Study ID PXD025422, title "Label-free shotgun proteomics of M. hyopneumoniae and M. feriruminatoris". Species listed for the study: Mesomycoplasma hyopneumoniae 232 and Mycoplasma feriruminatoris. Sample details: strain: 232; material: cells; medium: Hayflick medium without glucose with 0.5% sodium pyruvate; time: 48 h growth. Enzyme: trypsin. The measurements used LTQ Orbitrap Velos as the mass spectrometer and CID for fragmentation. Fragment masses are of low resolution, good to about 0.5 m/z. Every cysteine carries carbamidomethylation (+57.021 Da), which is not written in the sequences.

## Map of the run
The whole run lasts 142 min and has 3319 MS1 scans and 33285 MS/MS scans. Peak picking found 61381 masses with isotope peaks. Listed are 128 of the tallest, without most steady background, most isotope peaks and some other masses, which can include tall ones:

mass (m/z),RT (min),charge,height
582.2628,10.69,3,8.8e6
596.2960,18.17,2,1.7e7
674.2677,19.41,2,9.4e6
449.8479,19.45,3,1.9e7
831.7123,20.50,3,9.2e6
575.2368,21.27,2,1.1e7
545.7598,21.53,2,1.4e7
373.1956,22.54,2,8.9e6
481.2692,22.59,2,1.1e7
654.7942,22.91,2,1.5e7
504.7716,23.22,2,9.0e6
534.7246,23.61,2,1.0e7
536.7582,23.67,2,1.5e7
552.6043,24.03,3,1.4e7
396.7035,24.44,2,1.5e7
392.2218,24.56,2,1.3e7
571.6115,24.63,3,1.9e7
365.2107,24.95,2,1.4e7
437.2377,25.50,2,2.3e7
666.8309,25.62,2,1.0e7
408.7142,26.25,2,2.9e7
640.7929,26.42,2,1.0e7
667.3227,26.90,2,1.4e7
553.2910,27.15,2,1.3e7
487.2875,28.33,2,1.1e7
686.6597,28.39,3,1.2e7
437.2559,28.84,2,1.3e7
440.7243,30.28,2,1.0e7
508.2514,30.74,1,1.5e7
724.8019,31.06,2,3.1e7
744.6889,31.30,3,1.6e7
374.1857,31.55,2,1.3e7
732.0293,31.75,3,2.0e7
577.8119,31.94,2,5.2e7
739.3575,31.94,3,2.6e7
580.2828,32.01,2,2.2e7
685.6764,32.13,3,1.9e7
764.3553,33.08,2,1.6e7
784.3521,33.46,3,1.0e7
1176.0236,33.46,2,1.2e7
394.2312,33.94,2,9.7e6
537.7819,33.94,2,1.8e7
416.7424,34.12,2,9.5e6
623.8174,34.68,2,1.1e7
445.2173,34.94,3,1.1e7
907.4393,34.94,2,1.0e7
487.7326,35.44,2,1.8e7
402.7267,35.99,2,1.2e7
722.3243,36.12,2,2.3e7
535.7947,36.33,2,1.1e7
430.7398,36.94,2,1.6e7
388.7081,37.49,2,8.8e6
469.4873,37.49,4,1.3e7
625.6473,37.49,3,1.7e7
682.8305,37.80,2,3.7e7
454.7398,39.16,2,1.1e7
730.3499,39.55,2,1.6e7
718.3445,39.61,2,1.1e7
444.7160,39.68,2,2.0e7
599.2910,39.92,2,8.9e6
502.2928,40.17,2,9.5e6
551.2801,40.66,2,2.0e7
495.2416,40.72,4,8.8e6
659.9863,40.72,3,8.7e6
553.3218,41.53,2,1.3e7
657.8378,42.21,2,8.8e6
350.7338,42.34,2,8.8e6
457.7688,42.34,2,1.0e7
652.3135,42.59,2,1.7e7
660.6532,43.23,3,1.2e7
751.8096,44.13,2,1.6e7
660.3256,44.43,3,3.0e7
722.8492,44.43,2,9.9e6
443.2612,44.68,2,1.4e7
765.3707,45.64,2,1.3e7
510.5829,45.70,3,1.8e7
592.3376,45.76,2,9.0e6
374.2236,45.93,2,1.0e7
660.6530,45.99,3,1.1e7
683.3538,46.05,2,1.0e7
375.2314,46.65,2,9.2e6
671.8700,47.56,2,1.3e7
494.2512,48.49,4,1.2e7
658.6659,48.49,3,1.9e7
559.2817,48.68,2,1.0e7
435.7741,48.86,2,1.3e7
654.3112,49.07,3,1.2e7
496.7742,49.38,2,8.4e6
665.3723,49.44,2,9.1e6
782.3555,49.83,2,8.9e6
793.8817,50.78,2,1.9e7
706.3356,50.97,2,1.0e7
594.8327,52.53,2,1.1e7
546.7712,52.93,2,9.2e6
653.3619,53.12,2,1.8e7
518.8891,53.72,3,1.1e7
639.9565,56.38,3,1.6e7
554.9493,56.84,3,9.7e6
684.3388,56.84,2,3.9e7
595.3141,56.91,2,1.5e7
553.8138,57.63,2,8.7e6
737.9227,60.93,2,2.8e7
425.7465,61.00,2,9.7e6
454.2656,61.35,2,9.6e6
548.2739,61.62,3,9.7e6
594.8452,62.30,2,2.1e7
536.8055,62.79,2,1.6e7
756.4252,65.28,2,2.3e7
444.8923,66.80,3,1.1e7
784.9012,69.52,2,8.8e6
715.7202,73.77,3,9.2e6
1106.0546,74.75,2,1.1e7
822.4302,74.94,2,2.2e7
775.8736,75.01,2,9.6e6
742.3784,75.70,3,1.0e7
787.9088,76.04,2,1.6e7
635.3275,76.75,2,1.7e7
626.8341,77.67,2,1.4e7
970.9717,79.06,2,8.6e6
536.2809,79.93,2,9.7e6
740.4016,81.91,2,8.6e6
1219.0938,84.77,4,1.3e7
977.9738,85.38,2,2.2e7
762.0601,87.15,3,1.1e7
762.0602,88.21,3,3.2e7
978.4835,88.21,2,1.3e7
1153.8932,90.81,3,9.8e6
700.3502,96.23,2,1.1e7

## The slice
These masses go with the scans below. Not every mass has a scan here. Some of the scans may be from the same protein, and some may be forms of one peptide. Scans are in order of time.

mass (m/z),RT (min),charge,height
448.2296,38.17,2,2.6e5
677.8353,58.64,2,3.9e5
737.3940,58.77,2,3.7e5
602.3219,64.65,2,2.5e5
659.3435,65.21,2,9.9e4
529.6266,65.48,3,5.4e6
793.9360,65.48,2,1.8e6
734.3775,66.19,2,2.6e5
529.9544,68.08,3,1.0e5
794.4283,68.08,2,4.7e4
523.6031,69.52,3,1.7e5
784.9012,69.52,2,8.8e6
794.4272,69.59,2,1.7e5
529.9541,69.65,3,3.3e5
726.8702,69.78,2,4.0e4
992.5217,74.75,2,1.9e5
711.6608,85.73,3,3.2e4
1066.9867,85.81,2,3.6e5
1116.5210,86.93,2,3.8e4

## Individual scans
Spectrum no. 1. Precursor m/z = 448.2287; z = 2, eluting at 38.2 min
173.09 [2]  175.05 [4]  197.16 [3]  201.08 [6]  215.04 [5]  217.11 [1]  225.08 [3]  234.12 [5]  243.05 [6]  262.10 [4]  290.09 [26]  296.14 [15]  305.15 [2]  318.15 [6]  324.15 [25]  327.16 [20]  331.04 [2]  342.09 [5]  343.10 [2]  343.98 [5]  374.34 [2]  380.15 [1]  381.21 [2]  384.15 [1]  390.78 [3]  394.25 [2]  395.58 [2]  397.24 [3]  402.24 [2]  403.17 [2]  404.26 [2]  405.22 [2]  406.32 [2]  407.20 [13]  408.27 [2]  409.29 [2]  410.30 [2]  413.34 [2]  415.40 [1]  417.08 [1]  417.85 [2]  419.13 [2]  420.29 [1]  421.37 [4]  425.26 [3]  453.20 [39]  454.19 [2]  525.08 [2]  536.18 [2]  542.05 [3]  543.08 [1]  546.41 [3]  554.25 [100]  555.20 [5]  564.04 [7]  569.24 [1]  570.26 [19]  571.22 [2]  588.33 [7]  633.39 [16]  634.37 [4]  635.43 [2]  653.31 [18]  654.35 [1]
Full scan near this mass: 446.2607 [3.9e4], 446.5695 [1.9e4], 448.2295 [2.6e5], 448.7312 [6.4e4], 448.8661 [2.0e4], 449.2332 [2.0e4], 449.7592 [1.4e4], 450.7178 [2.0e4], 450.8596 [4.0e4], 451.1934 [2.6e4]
Match: ELVTYDR 99%
Source protein: NADH oxidase (NOxase) (nox, Q601A3, Mesomycoplasma hyopneumoniae)
Identified fragments: 175.05 -> y1, 215.04 -> a2, 225.08 -> b2-H2O, 243.05 -> b2, 290.09 -> y2, 324.15 -> b3-H2O, 327.16 -> y5++, 342.09 -> b3, 425.26 -> b4-H2O, 453.20 -> y3, 454.19 -> y3 iso1, 554.25 -> y4, 555.20 -> y4 iso1, 588.33 -> b5-H2O, 653.31 -> y5, 654.35 -> y5 iso1

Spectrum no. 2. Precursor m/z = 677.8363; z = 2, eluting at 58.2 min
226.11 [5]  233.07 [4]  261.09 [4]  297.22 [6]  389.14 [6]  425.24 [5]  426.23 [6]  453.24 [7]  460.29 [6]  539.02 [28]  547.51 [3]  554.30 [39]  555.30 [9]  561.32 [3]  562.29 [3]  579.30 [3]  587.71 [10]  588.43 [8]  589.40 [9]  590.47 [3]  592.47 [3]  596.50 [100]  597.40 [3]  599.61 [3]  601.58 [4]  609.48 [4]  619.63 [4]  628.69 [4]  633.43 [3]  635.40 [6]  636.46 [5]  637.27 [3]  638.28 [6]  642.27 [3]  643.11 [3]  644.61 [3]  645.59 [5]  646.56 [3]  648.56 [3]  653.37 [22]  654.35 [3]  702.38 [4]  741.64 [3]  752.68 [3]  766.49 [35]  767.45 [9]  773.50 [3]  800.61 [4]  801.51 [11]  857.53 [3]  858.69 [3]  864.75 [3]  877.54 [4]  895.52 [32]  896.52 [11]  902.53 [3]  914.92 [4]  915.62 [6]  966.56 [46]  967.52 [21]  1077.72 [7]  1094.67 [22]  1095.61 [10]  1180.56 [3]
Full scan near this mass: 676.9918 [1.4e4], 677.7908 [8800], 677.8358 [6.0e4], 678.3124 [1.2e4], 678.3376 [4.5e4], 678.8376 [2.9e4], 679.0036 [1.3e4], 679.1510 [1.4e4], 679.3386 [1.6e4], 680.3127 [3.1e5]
Relative to scan 1, the neutral mass is about 459.22 Da heavier. Recurring here: scan 1's y3, y4 and y5. Shifted by that mass: that scan's b2 to 702.38 (b6 here), b3 to 801.51 (b7 here).
Match: YPQAELVTYDR 99%
Source protein: NADH oxidase (NOxase) (nox, Q601A3, Mesomycoplasma hyopneumoniae)
Identified fragments: 261.09 -> b2, 453.24 -> y3, 460.29 -> b4, 539.02 -> y9-H2O++, 554.30 -> y4, 555.30 -> y4 iso1, 561.32 -> a5, 589.40 -> b5, 590.47 -> b5 iso1, 596.50 -> y10++, 635.40 -> y5-H2O, 653.37 -> y5, 654.35 -> y5 iso1, 702.38 -> b6, 766.49 -> y6, 767.45 -> y6 iso1, 773.50 -> a7, 801.51 -> b7, 877.54 -> y7-H2O, 895.52 -> y7, 896.52 -> y7 iso1, 902.53 -> b8, 966.56 -> y8, 967.52 -> y8 iso1, 1094.67 -> y9, 1095.61 -> y9 iso1, 1180.56 -> b10

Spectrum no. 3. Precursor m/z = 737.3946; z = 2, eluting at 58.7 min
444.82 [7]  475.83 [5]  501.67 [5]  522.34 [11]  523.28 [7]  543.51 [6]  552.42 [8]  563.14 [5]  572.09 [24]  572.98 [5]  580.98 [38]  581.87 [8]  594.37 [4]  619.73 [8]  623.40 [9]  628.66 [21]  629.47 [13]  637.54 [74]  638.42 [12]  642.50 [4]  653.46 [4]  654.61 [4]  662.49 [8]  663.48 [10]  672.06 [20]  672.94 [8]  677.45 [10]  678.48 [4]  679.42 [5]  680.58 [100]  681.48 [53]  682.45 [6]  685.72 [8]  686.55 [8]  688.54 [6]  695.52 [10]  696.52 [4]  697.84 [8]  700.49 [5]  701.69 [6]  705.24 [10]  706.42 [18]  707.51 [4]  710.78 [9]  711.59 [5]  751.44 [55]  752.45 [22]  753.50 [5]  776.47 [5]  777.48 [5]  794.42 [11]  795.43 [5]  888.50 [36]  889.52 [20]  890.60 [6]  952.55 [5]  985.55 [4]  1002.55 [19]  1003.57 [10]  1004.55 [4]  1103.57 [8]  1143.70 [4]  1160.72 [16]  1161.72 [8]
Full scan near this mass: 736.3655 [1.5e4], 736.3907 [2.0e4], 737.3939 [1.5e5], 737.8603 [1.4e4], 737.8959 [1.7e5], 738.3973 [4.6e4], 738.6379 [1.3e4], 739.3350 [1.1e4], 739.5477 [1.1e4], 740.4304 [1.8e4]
Match: ISIGTNHAGTSFLR 99%
Source protein: NADH oxidase (NOxase) (nox, Q601A3, Mesomycoplasma hyopneumoniae)
Identified fragments: 444.82 -> y8++, 522.34 -> y4, 552.42 -> y10++, 580.98 -> y11++, 623.40 -> y5, 637.54 -> y12++, 662.49 -> y6-H2O, 663.48 -> y6-NH3, 672.06 -> y13-H2O++, 680.58 -> y6, 681.48 -> y6 iso1, 706.42 -> b7-NH3, 707.51 -> b7-NH3 iso1, 751.44 -> y7, 752.45 -> y7 iso1, 776.47 -> b8-H2O, 794.42 -> b8, 795.43 -> b8 iso1, 888.50 -> y8, 889.52 -> y8 iso1, 952.55 -> b10, 985.55 -> y9-NH3, 1002.55 -> y9, 1003.57 -> y9 iso1, 1103.57 -> y10, 1160.72 -> y11, 1161.72 -> y11 iso1

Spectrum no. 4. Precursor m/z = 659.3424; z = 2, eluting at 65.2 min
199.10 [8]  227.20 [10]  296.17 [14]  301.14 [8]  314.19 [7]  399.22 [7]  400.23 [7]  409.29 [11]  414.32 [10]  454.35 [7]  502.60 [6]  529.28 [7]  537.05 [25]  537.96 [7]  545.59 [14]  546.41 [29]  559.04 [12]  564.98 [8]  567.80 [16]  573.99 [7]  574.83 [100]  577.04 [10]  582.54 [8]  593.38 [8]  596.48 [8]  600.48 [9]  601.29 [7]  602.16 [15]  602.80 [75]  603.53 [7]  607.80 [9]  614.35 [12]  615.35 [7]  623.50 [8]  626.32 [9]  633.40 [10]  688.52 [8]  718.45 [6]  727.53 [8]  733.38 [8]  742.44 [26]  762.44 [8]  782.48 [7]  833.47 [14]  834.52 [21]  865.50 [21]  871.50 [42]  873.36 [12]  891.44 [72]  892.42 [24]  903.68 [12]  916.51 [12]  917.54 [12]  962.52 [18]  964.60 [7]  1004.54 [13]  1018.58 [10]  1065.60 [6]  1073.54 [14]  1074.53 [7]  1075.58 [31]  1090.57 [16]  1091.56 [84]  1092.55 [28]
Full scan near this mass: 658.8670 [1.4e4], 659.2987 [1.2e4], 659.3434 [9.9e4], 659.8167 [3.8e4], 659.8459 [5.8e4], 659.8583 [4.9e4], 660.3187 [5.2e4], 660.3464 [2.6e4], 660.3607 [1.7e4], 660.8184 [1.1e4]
Match: IISIGTNHAGTSF 99%
Source protein: NADH oxidase (NOxase) (nox, Q601A3, Mesomycoplasma hyopneumoniae)
Identified fragments: 199.10 -> a2, 227.20 -> b2, 296.17 -> b3-H2O, 314.19 -> b3, 399.22 -> a4, 409.29 -> b4-H2O, 454.35 -> b9++, 546.41 -> y11++, 577.04 -> b12++, 602.80 -> y12++, 733.38 -> y7, 834.52 -> y8, 873.36 -> y9-H2O, 891.44 -> y9, 892.42 -> y9 iso1, 964.60 -> b10, 1004.54 -> y10, 1065.60 -> b11, 1073.54 -> y11-H2O, 1091.56 -> y11, 1092.55 -> y11 iso1

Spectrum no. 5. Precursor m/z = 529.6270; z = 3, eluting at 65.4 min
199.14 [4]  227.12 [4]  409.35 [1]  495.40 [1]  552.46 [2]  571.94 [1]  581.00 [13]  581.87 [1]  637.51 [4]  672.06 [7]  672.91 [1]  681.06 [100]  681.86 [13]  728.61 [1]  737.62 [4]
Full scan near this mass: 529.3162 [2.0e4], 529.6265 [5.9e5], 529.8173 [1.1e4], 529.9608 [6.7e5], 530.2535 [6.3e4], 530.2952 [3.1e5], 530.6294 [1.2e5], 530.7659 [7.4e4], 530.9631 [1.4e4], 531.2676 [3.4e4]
Against scan 4, this peptide measures about 269.19 Da heavier. The peaks in common include that scan's b2. Moved by the same mass, divided by the ion's charge: scan 4's y11++ to 681.06 (y13++ here), y12++ to 737.62 (y14++ here).
Match: IISIGTNHAGTSFLR 90%
Source protein: NADH oxidase (NOxase) (nox, Q601A3, Mesomycoplasma hyopneumoniae)
Identified fragments: 199.14 -> a2, 227.12 -> b2, 581.00 -> y11++, 637.51 -> y12++, 672.06 -> y13-H2O++, 681.06 -> y13++, 737.62 -> y14++

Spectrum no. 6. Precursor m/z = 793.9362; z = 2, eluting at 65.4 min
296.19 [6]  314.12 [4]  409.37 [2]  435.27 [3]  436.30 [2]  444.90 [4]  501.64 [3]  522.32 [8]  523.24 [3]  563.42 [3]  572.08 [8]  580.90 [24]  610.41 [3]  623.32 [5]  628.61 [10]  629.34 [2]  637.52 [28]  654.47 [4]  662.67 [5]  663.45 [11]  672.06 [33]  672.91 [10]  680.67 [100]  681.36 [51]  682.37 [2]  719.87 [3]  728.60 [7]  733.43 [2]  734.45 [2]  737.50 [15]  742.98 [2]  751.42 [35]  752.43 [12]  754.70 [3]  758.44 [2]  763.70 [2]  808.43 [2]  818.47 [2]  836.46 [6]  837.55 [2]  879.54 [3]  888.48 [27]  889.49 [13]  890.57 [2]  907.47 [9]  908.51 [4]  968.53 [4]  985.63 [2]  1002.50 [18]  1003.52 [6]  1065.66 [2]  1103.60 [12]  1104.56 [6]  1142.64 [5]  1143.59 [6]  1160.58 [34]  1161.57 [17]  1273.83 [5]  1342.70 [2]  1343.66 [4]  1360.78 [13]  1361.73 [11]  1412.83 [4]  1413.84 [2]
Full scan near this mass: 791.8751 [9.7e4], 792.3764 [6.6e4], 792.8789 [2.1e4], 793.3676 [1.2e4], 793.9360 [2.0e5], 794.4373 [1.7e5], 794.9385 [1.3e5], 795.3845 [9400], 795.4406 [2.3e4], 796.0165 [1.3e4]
The same neutral mass as scan 5, at another charge and at about the same time. Recurring here: that scan's y11++, y12++, y13++ and y14++.
Match: IISIGTNHAGTSFLR 99%
Source protein: NADH oxidase (NOxase) (nox, Q601A3, Mesomycoplasma hyopneumoniae)
Identified fragments: 296.19 -> b3-H2O, 314.12 -> b3, 409.37 -> b4-H2O, 435.27 -> y3, 444.90 -> y8++, 522.32 -> y4, 523.24 -> y4 iso1, 580.90 -> y11++, 623.32 -> y5, 628.61 -> y12-H2O++, 637.52 -> y12++, 663.45 -> y6-NH3, 672.06 -> y13-H2O++, 680.67 -> y13++, 733.43 -> y7-H2O, 737.50 -> y14++, 751.42 -> y7, 752.43 -> y7 iso1, 808.43 -> a8, 818.47 -> b8-H2O, 836.46 -> b8, 837.55 -> b8 iso1, 879.54 -> a9, 888.48 -> y8, 907.47 -> b9, 908.51 -> b9 iso1, 1002.50 -> y9, 1003.52 -> y9 iso1, 1065.66 -> b11, 1103.60 -> y10, 1104.56 -> y10 iso1, 1142.64 -> y11-H2O, 1143.59 -> y11-NH3, 1160.58 -> y11, 1161.57 -> y11 iso1, 1342.70 -> y13-H2O, 1343.66 -> y13-NH3, 1360.78 -> y13, 1361.73 -> y13 iso1, 1412.83 -> b14, 1413.84 -> b14 iso1

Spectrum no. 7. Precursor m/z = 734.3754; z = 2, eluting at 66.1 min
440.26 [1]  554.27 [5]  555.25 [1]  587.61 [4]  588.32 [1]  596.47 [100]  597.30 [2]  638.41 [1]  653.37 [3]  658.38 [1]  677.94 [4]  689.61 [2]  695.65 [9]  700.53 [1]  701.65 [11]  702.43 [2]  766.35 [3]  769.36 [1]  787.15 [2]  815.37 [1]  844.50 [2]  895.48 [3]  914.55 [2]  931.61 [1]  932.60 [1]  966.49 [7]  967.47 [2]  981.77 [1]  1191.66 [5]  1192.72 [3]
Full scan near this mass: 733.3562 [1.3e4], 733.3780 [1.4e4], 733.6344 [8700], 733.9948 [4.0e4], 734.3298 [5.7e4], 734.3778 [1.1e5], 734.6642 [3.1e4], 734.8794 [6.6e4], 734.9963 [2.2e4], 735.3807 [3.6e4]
Compared with scan 2, the neutral mass is about 113.08 Da heavier. Recurring here: scan 2's y4, y5, y6, y7, y8 and y10++. Shifted by that mass: scan 2's b7 to 914.55 (b8 here).
Match: IYPQAELVTYDR 99%
Source protein: NADH oxidase (NOxase) (nox, Q601A3, Mesomycoplasma hyopneumoniae)
Identified fragments: 554.27 -> y4, 596.47 -> y10++, 653.37 -> y5, 677.94 -> y11++, 766.35 -> y6, 895.48 -> y7, 914.55 -> b8, 966.49 -> y8, 967.47 -> y8 iso1, 1191.66 -> y10, 1192.72 -> y10 iso1

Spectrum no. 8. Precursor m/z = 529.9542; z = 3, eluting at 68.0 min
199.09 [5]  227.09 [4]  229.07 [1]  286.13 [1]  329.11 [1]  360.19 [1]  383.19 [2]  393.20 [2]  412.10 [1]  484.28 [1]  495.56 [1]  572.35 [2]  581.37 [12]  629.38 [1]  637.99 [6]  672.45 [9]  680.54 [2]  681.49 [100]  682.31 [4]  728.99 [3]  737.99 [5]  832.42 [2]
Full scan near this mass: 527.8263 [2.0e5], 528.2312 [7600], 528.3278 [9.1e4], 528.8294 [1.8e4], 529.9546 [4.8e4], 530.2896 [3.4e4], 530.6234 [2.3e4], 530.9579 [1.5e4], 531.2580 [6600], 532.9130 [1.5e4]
Compared with scan 5, this peptide measures about 0.98 Da heavier. Recurring here: that scan's b2, y11++, y12++, y13++ and y14++.
Match: IISIGTN(deam)HAGTSFLR 85% / something else 15%
Source protein: NADH oxidase (NOxase) (nox, Q601A3, Mesomycoplasma hyopneumoniae)
Identified fragments: 199.09 -> a2, 227.09 -> b2, 572.35 -> y11-H2O++, 581.37 -> y11++, 637.99 -> y12++, 672.45 -> y13-H2O++, 681.49 -> y13++, 728.99 -> y14-H2O++, 737.99 -> y14++

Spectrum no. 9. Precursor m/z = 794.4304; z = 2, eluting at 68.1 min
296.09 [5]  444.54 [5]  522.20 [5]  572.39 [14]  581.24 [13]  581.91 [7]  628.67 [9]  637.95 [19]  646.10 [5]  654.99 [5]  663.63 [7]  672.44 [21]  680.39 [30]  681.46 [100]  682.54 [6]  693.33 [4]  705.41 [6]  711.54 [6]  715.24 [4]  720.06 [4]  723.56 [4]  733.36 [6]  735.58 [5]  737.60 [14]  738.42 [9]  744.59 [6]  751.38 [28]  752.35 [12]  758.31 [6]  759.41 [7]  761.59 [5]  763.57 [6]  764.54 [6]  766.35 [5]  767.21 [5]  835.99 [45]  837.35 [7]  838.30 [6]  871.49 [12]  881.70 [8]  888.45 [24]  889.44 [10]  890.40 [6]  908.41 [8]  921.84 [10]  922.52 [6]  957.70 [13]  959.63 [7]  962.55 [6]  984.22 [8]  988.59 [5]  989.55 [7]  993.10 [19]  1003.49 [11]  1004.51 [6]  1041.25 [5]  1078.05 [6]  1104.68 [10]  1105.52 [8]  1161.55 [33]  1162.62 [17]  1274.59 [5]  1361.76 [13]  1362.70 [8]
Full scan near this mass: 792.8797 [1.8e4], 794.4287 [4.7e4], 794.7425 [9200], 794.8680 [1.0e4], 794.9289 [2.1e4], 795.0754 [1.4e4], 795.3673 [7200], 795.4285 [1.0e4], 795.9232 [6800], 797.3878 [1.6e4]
Same neutral mass as scan 8, in a different charge state and at about the same time. Recurring here: that scan's y11++, y12++ and y13++.
Match: IISIGTN(deam)HAGTSFLR 98%
Source protein: NADH oxidase (NOxase) (nox, Q601A3, Mesomycoplasma hyopneumoniae)
Identified fragments: 522.20 -> y4, 572.39 -> y11-H2O++, 581.24 -> y11++, 637.95 -> y12++, 672.44 -> a7 or y13-H2O++, 680.39 -> y6, 681.46 -> y13++, 733.36 -> y7-H2O, 751.38 -> y7, 752.35 -> y7 iso1, 837.35 -> b8, 871.49 -> y8-NH3, 888.45 -> y8, 889.44 -> y8 iso1, 908.41 -> b9, 1003.49 -> y9, 1004.51 -> y9 iso1, 1104.68 -> y10, 1105.52 -> y10 iso1, 1161.55 -> y11, 1162.62 -> y11 iso1, 1274.59 -> y12, 1361.76 -> y13, 1362.70 -> y13 iso1

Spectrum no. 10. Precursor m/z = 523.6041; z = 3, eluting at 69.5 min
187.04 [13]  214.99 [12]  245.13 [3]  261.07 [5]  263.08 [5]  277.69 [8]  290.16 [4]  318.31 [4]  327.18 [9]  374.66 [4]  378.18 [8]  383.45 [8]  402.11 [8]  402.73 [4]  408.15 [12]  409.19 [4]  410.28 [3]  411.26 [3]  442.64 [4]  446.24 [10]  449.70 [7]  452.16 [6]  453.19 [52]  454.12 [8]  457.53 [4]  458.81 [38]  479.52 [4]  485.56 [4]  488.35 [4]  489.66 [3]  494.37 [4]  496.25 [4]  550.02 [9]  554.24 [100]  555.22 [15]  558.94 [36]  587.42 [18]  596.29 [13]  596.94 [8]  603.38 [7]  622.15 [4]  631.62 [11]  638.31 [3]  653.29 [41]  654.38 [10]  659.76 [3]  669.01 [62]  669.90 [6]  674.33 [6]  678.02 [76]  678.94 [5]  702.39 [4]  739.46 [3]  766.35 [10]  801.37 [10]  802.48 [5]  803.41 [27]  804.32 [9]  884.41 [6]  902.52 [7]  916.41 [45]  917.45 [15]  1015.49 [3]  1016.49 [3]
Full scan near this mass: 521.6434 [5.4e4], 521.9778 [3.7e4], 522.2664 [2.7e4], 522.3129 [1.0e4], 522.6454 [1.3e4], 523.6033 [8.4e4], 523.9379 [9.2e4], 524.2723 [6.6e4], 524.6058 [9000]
Relative to scan 7, this peptide measures about 101.05 Da heavier. The peaks in common include that scan's y4, y5, y6, y10++ and y11++. Moved by the same mass: that scan's b8 to 1015.49 (b9 here).
Match: TIYPQAELVTYDR 99%
Source protein: NADH oxidase (NOxase) (nox, Q601A3, Mesomycoplasma hyopneumoniae)
Identified fragments: 187.04 -> a2, 214.99 -> b2, 277.69 -> y4++, 290.16 -> y2, 327.18 -> y5++, 378.18 -> b3, 449.70 -> b8-H2O++, 453.19 -> y3, 454.12 -> y3 iso1, 458.81 -> b8++, 550.02 -> b10-H2O++, 554.24 -> y4, 555.22 -> y4 iso1, 558.94 -> b10++, 587.42 -> y10-H2O++, 596.29 -> y10++, 603.38 -> b5, 653.29 -> y5, 654.38 -> y5 iso1, 669.01 -> y11-H2O++, 674.33 -> b6, 678.02 -> y11++, 766.35 -> y6, 803.41 -> b7, 804.32 -> b7 iso1, 916.41 -> b8, 917.45 -> b8 iso1, 1015.49 -> b9

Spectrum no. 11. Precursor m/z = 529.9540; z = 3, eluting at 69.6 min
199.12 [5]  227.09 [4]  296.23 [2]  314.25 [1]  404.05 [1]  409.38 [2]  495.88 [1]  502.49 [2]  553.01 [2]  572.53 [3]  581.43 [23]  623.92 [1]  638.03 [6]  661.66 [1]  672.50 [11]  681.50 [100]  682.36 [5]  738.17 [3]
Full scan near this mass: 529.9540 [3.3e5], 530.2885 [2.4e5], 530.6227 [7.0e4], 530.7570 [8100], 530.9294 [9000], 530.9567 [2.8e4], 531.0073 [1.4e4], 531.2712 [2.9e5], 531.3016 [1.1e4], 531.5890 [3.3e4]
Same precursor as scan 8, but 2 min later. Recurring here: that scan's b2, y11++, y12++, y13++ and y14++.
Match: IISIGTN(deam)HAGTSFLR 85% / something else 15%
Source protein: NADH oxidase (NOxase) (nox, Q601A3, Mesomycoplasma hyopneumoniae)
Identified fragments: 199.12 -> a2, 227.09 -> b2, 572.53 -> y11-H2O++, 581.43 -> y11++, 638.03 -> y12++, 672.50 -> y13-H2O++, 681.50 -> y13++, 738.17 -> y14++

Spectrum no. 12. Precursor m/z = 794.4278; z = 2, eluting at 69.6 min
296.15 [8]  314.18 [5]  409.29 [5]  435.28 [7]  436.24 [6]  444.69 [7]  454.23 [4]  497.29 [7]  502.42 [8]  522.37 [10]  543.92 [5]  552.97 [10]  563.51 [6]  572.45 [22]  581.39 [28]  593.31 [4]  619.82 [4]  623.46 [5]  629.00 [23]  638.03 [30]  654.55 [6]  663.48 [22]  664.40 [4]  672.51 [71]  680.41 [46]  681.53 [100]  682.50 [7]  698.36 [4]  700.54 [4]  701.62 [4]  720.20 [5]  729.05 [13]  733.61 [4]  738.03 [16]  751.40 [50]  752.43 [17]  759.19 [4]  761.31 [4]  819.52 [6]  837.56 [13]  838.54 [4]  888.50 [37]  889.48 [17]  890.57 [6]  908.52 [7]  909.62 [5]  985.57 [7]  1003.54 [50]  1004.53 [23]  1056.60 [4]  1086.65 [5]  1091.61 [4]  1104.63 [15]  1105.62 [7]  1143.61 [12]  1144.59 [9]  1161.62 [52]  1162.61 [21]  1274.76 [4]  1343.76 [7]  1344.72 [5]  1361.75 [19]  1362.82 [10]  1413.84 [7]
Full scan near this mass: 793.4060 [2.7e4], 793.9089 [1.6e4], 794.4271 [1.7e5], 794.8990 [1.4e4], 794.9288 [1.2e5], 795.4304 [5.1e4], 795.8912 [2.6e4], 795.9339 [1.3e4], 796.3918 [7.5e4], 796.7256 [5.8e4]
The same neutral mass as scan 8, in a different charge state, but 2 min later. Shared peaks include that scan's y11++, y12++, y13++ and y14++.
Match: IISIGTN(deam)HAGTSFLR 99%
Source protein: NADH oxidase (NOxase) (nox, Q601A3, Mesomycoplasma hyopneumoniae)
Identified fragments: 296.15 -> b3-H2O, 314.18 -> b3, 409.29 -> b4-H2O, 435.28 -> y3, 444.69 -> y8++, 502.42 -> y9++, 522.37 -> y4, 552.97 -> y10++, 572.45 -> y11-H2O++, 581.39 -> y11++, 623.46 -> y5, 629.00 -> y12-H2O++, 638.03 -> y12++, 663.48 -> y6-NH3, 664.40 -> y6-NH3 iso1, 672.51 -> y13-H2O++ or a7, 680.41 -> y6, 681.53 -> y13++, 700.54 -> b7, 729.05 -> y14-H2O++, 738.03 -> y14++, 751.40 -> y7, 752.43 -> y7 iso1, 819.52 -> b8-H2O, 837.56 -> b8, 838.54 -> b8 iso1, 888.50 -> y8, 889.48 -> y8 iso1, 908.52 -> b9, 909.62 -> b9 iso1, 985.57 -> y9-H2O, 1003.54 -> y9, 1004.53 -> y9 iso1, 1086.65 -> y10-H2O, 1104.63 -> y10, 1105.62 -> y10 iso1, 1143.61 -> y11-H2O, 1161.62 -> y11, 1162.61 -> y11 iso1, 1274.76 -> y12, 1343.76 -> y13-H2O, 1361.75 -> y13, 1362.82 -> y13 iso1, 1413.84 -> b14

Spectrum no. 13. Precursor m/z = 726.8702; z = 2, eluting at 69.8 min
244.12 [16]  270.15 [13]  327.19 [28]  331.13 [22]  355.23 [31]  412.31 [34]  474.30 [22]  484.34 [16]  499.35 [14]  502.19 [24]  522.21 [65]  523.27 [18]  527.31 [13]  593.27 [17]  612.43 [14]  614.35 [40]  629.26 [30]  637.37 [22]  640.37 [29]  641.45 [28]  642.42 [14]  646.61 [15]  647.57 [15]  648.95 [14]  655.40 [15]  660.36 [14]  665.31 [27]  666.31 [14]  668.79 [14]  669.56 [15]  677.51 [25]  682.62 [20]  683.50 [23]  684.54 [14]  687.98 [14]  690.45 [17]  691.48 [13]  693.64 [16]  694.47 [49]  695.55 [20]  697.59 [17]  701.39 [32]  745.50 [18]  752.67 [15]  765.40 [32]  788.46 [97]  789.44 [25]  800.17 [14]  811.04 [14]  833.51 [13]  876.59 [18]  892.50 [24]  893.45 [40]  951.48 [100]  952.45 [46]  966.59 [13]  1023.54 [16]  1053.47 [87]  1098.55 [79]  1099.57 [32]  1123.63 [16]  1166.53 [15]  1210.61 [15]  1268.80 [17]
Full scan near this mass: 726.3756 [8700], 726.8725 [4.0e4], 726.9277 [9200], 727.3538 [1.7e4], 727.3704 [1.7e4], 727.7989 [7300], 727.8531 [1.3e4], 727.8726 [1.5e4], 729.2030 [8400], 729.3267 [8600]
Match: PSGLFYSSPEQLK 99%
Source protein: NADH oxidase (NOxase) (nox, Q601A3, Mesomycoplasma hyopneumoniae)
Identified fragments: 327.19 -> a4, 355.23 -> b4, 474.30 -> a5, 484.34 -> b5-H2O, 502.19 -> b5, 614.35 -> y5, 637.37 -> a6, 665.31 -> b6, 666.31 -> b6 iso1, 701.39 -> y6, 788.46 -> y7, 789.44 -> y7 iso1, 951.48 -> y8, 952.45 -> y8 iso1, 1098.55 -> y9, 1099.57 -> y9 iso1, 1268.80 -> y11

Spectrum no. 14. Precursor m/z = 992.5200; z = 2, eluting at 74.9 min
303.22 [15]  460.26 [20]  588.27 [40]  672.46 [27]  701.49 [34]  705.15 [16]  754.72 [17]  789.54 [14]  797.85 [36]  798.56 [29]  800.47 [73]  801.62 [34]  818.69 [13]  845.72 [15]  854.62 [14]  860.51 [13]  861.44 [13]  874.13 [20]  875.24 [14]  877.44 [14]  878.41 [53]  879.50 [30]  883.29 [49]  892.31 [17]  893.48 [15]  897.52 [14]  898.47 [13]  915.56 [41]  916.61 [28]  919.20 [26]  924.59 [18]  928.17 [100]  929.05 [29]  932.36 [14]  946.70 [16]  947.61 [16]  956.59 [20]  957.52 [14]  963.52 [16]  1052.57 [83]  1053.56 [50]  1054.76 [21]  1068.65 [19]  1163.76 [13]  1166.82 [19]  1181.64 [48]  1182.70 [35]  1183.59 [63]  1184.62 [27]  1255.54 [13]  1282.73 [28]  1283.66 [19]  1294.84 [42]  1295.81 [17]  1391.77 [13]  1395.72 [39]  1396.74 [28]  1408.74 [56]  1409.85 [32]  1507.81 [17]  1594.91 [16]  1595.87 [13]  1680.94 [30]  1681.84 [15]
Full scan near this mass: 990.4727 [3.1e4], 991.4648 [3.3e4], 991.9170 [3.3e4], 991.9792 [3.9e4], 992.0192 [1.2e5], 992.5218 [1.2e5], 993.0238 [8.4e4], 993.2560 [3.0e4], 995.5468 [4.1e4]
Match: SMGISVNLEHDVIGIDRK as its M+1 isotope 99%
Source protein: NADH oxidase (NOxase) (nox, Q601A3, Mesomycoplasma hyopneumoniae)
Identified fragments: 303.22 -> y2, 588.27 -> y5, 672.46 -> b7-NH3, 701.49 -> y6, 705.15 -> y12++, 754.72 -> y13++, 797.85 -> y14++, 800.47 -> y7, 801.62 -> y7 iso1, 854.62 -> y15++, 874.13 -> y16-H2O++, 883.29 -> y16++, 897.52 -> y8-H2O, 915.56 -> y8, 916.61 -> y8 iso1, 919.20 -> b17++, 1052.57 -> y9, 1053.56 -> y9 iso1, 1068.65 -> b10, 1181.64 -> y10, 1182.70 -> y10 iso1, 1183.59 -> b11, 1184.62 -> b11 iso1, 1282.73 -> b12, 1283.66 -> b12 iso1, 1294.84 -> y11, 1295.81 -> y11 iso1, 1391.77 -> y12-NH3, 1395.72 -> b13, 1396.74 -> b13 iso1, 1408.74 -> y12, 1409.85 -> y12 iso1, 1507.81 -> y13, 1594.91 -> y14, 1595.87 -> y14 iso1, 1680.94 -> b16, 1681.84 -> b16 iso1

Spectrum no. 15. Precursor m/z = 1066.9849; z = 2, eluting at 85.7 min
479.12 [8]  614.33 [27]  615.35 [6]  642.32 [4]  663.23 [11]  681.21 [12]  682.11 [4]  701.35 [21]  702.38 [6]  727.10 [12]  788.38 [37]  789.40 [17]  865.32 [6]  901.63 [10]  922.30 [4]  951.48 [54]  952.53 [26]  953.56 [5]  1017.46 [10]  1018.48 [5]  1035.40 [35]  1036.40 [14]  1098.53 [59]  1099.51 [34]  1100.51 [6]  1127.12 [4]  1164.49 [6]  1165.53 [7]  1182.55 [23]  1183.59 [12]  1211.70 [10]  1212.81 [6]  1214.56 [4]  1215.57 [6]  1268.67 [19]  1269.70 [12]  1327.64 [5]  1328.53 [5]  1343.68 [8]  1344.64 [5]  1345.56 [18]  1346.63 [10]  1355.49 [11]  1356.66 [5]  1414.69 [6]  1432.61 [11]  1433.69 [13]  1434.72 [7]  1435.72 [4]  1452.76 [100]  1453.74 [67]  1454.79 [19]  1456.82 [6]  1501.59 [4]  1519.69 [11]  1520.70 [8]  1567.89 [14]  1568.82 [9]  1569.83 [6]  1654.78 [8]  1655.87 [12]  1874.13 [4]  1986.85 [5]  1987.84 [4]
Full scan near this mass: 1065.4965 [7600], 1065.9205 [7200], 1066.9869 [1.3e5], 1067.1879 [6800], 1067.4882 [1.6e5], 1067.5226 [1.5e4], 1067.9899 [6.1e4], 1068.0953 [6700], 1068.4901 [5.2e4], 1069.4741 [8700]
Against scan 13, this peptide measures about 680.23 Da heavier. Shared peaks include that scan's y5, y6, y7, y8, y9 and y11. Shifted by that mass: that scan's b4 to 1035.40 (b10 here), b5 to 1182.55 (b11 here), b6 to 1345.56 (b12 here).
Match: SDEFSDPSGLFYSSPEQLK 99%
Source protein: NADH oxidase (NOxase) (nox, Q601A3, Mesomycoplasma hyopneumoniae)
Identified fragments: 479.12 -> b4, 614.33 -> y5, 615.35 -> y5 iso1, 663.23 -> b6-H2O, 681.21 -> b6, 682.11 -> b6 iso1, 701.35 -> y6, 702.38 -> y6 iso1, 727.10 -> y13++, 788.38 -> y7, 789.40 -> y7 iso1, 865.32 -> b8, 901.63 -> y16++, 922.30 -> b9, 951.48 -> y8, 952.53 -> y8 iso1, 1017.46 -> b10-H2O, 1018.48 -> b10-H2O iso1, 1035.40 -> b10, 1036.40 -> b10 iso1, 1098.53 -> y9, 1099.51 -> y9 iso1, 1164.49 -> b11-H2O, 1182.55 -> b11, 1183.59 -> b11 iso1, 1211.70 -> y10, 1212.81 -> y10 iso1, 1268.67 -> y11, 1269.70 -> y11 iso1, 1327.64 -> b12-H2O, 1328.53 -> b12-NH3, 1345.56 -> b12, 1346.63 -> b12 iso1, 1355.49 -> y12, 1356.66 -> y12 iso1, 1414.69 -> b13-H2O, 1432.61 -> b13, 1452.76 -> y13, 1453.74 -> y13 iso1, 1501.59 -> b14-H2O, 1519.69 -> b14, 1520.70 -> b14 iso1, 1567.89 -> y14, 1568.82 -> y14 iso1, 1654.78 -> y15, 1986.85 -> b18, 1987.84 -> b18 iso1

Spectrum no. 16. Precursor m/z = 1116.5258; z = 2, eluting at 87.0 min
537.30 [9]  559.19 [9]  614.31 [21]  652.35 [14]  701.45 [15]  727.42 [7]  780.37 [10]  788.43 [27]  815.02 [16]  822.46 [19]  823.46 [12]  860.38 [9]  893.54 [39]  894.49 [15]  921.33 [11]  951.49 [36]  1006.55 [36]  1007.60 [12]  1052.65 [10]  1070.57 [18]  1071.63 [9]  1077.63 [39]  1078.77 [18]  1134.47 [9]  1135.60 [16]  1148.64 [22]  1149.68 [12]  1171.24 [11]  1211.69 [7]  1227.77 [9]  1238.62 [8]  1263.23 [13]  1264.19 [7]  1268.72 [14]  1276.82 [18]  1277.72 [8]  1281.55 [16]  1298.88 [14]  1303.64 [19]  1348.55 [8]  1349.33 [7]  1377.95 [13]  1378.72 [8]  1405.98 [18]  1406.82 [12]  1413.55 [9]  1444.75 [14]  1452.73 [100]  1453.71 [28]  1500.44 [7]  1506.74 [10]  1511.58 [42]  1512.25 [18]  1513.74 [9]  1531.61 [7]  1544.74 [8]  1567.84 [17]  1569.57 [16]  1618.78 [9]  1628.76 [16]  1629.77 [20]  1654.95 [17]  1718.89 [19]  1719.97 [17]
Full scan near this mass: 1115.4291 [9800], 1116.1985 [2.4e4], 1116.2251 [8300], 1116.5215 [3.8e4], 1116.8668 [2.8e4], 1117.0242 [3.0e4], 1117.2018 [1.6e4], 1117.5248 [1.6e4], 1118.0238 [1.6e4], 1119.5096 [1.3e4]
Against scan 15, the neutral mass is about 99.08 Da heavier. Recurring here: scan 15's y6, y7, y8, y10, y11, y13, y14 and y15. Shifted by that mass: scan 15's b6 to 780.37 (b7 here), b10 to 1134.47 (b11 here), b11 to 1281.55 (b12 here), b12 to 1444.75 (b13 here), b13 to 1531.61 (b14 here).
Match: VSDEFSDPSGLFYSSPEQLK 99%
Source protein: NADH oxidase (NOxase) (nox, Q601A3, Mesomycoplasma hyopneumoniae)
Identified fragments: 614.31 -> y5, 701.45 -> y6, 780.37 -> b7, 788.43 -> y7, 951.49 -> y8, 1134.47 -> b11, 1211.69 -> y10, 1268.72 -> y11, 1281.55 -> b12, 1444.75 -> b13, 1452.73 -> y13, 1453.71 -> y13 iso1, 1513.74 -> b14-H2O, 1531.61 -> b14, 1567.84 -> y14, 1618.78 -> b15, 1654.95 -> y15

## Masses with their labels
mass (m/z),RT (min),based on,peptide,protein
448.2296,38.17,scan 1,ELVTYDR,nox
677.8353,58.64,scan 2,YPQAELVTYDR,nox
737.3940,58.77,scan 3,ISIGTNHAGTSFLR,nox
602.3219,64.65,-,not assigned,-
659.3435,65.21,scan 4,IISIGTNHAGTSF,nox
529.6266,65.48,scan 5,IISIGTNHAGTSFLR,nox
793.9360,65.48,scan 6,IISIGTNHAGTSFLR,nox
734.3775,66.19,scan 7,IYPQAELVTYDR,nox
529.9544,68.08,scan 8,IISIGTN(deam)HAGTSFLR,nox
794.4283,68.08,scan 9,IISIGTN(deam)HAGTSFLR,nox
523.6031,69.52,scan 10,TIYPQAELVTYDR,nox
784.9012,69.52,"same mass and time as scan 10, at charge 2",TIYPQAELVTYDR,nox
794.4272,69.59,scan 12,IISIGTN(deam)HAGTSFLR,nox
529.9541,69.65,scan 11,IISIGTN(deam)HAGTSFLR,nox
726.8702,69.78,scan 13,PSGLFYSSPEQLK,nox
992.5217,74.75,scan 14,SMGISVNLEHDVIGIDRK as its M+1 isotope,nox
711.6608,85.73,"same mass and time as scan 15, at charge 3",SDEFSDPSGLFYSSPEQLK,nox
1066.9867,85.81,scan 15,SDEFSDPSGLFYSSPEQLK,nox
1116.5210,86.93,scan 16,VSDEFSDPSGLFYSSPEQLK,nox

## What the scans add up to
- Scans 1, 2, 3, 4, 5, 6, 7, 8, 9, 10, 11, 12, 13, 14, 15 and 16: 11 peptides of NADH oxidase (NOxase) (nox, Q601A3, Mesomycoplasma hyopneumoniae). These scans cover residues 3-17, 21-33 and 48-85 of its 460 residues.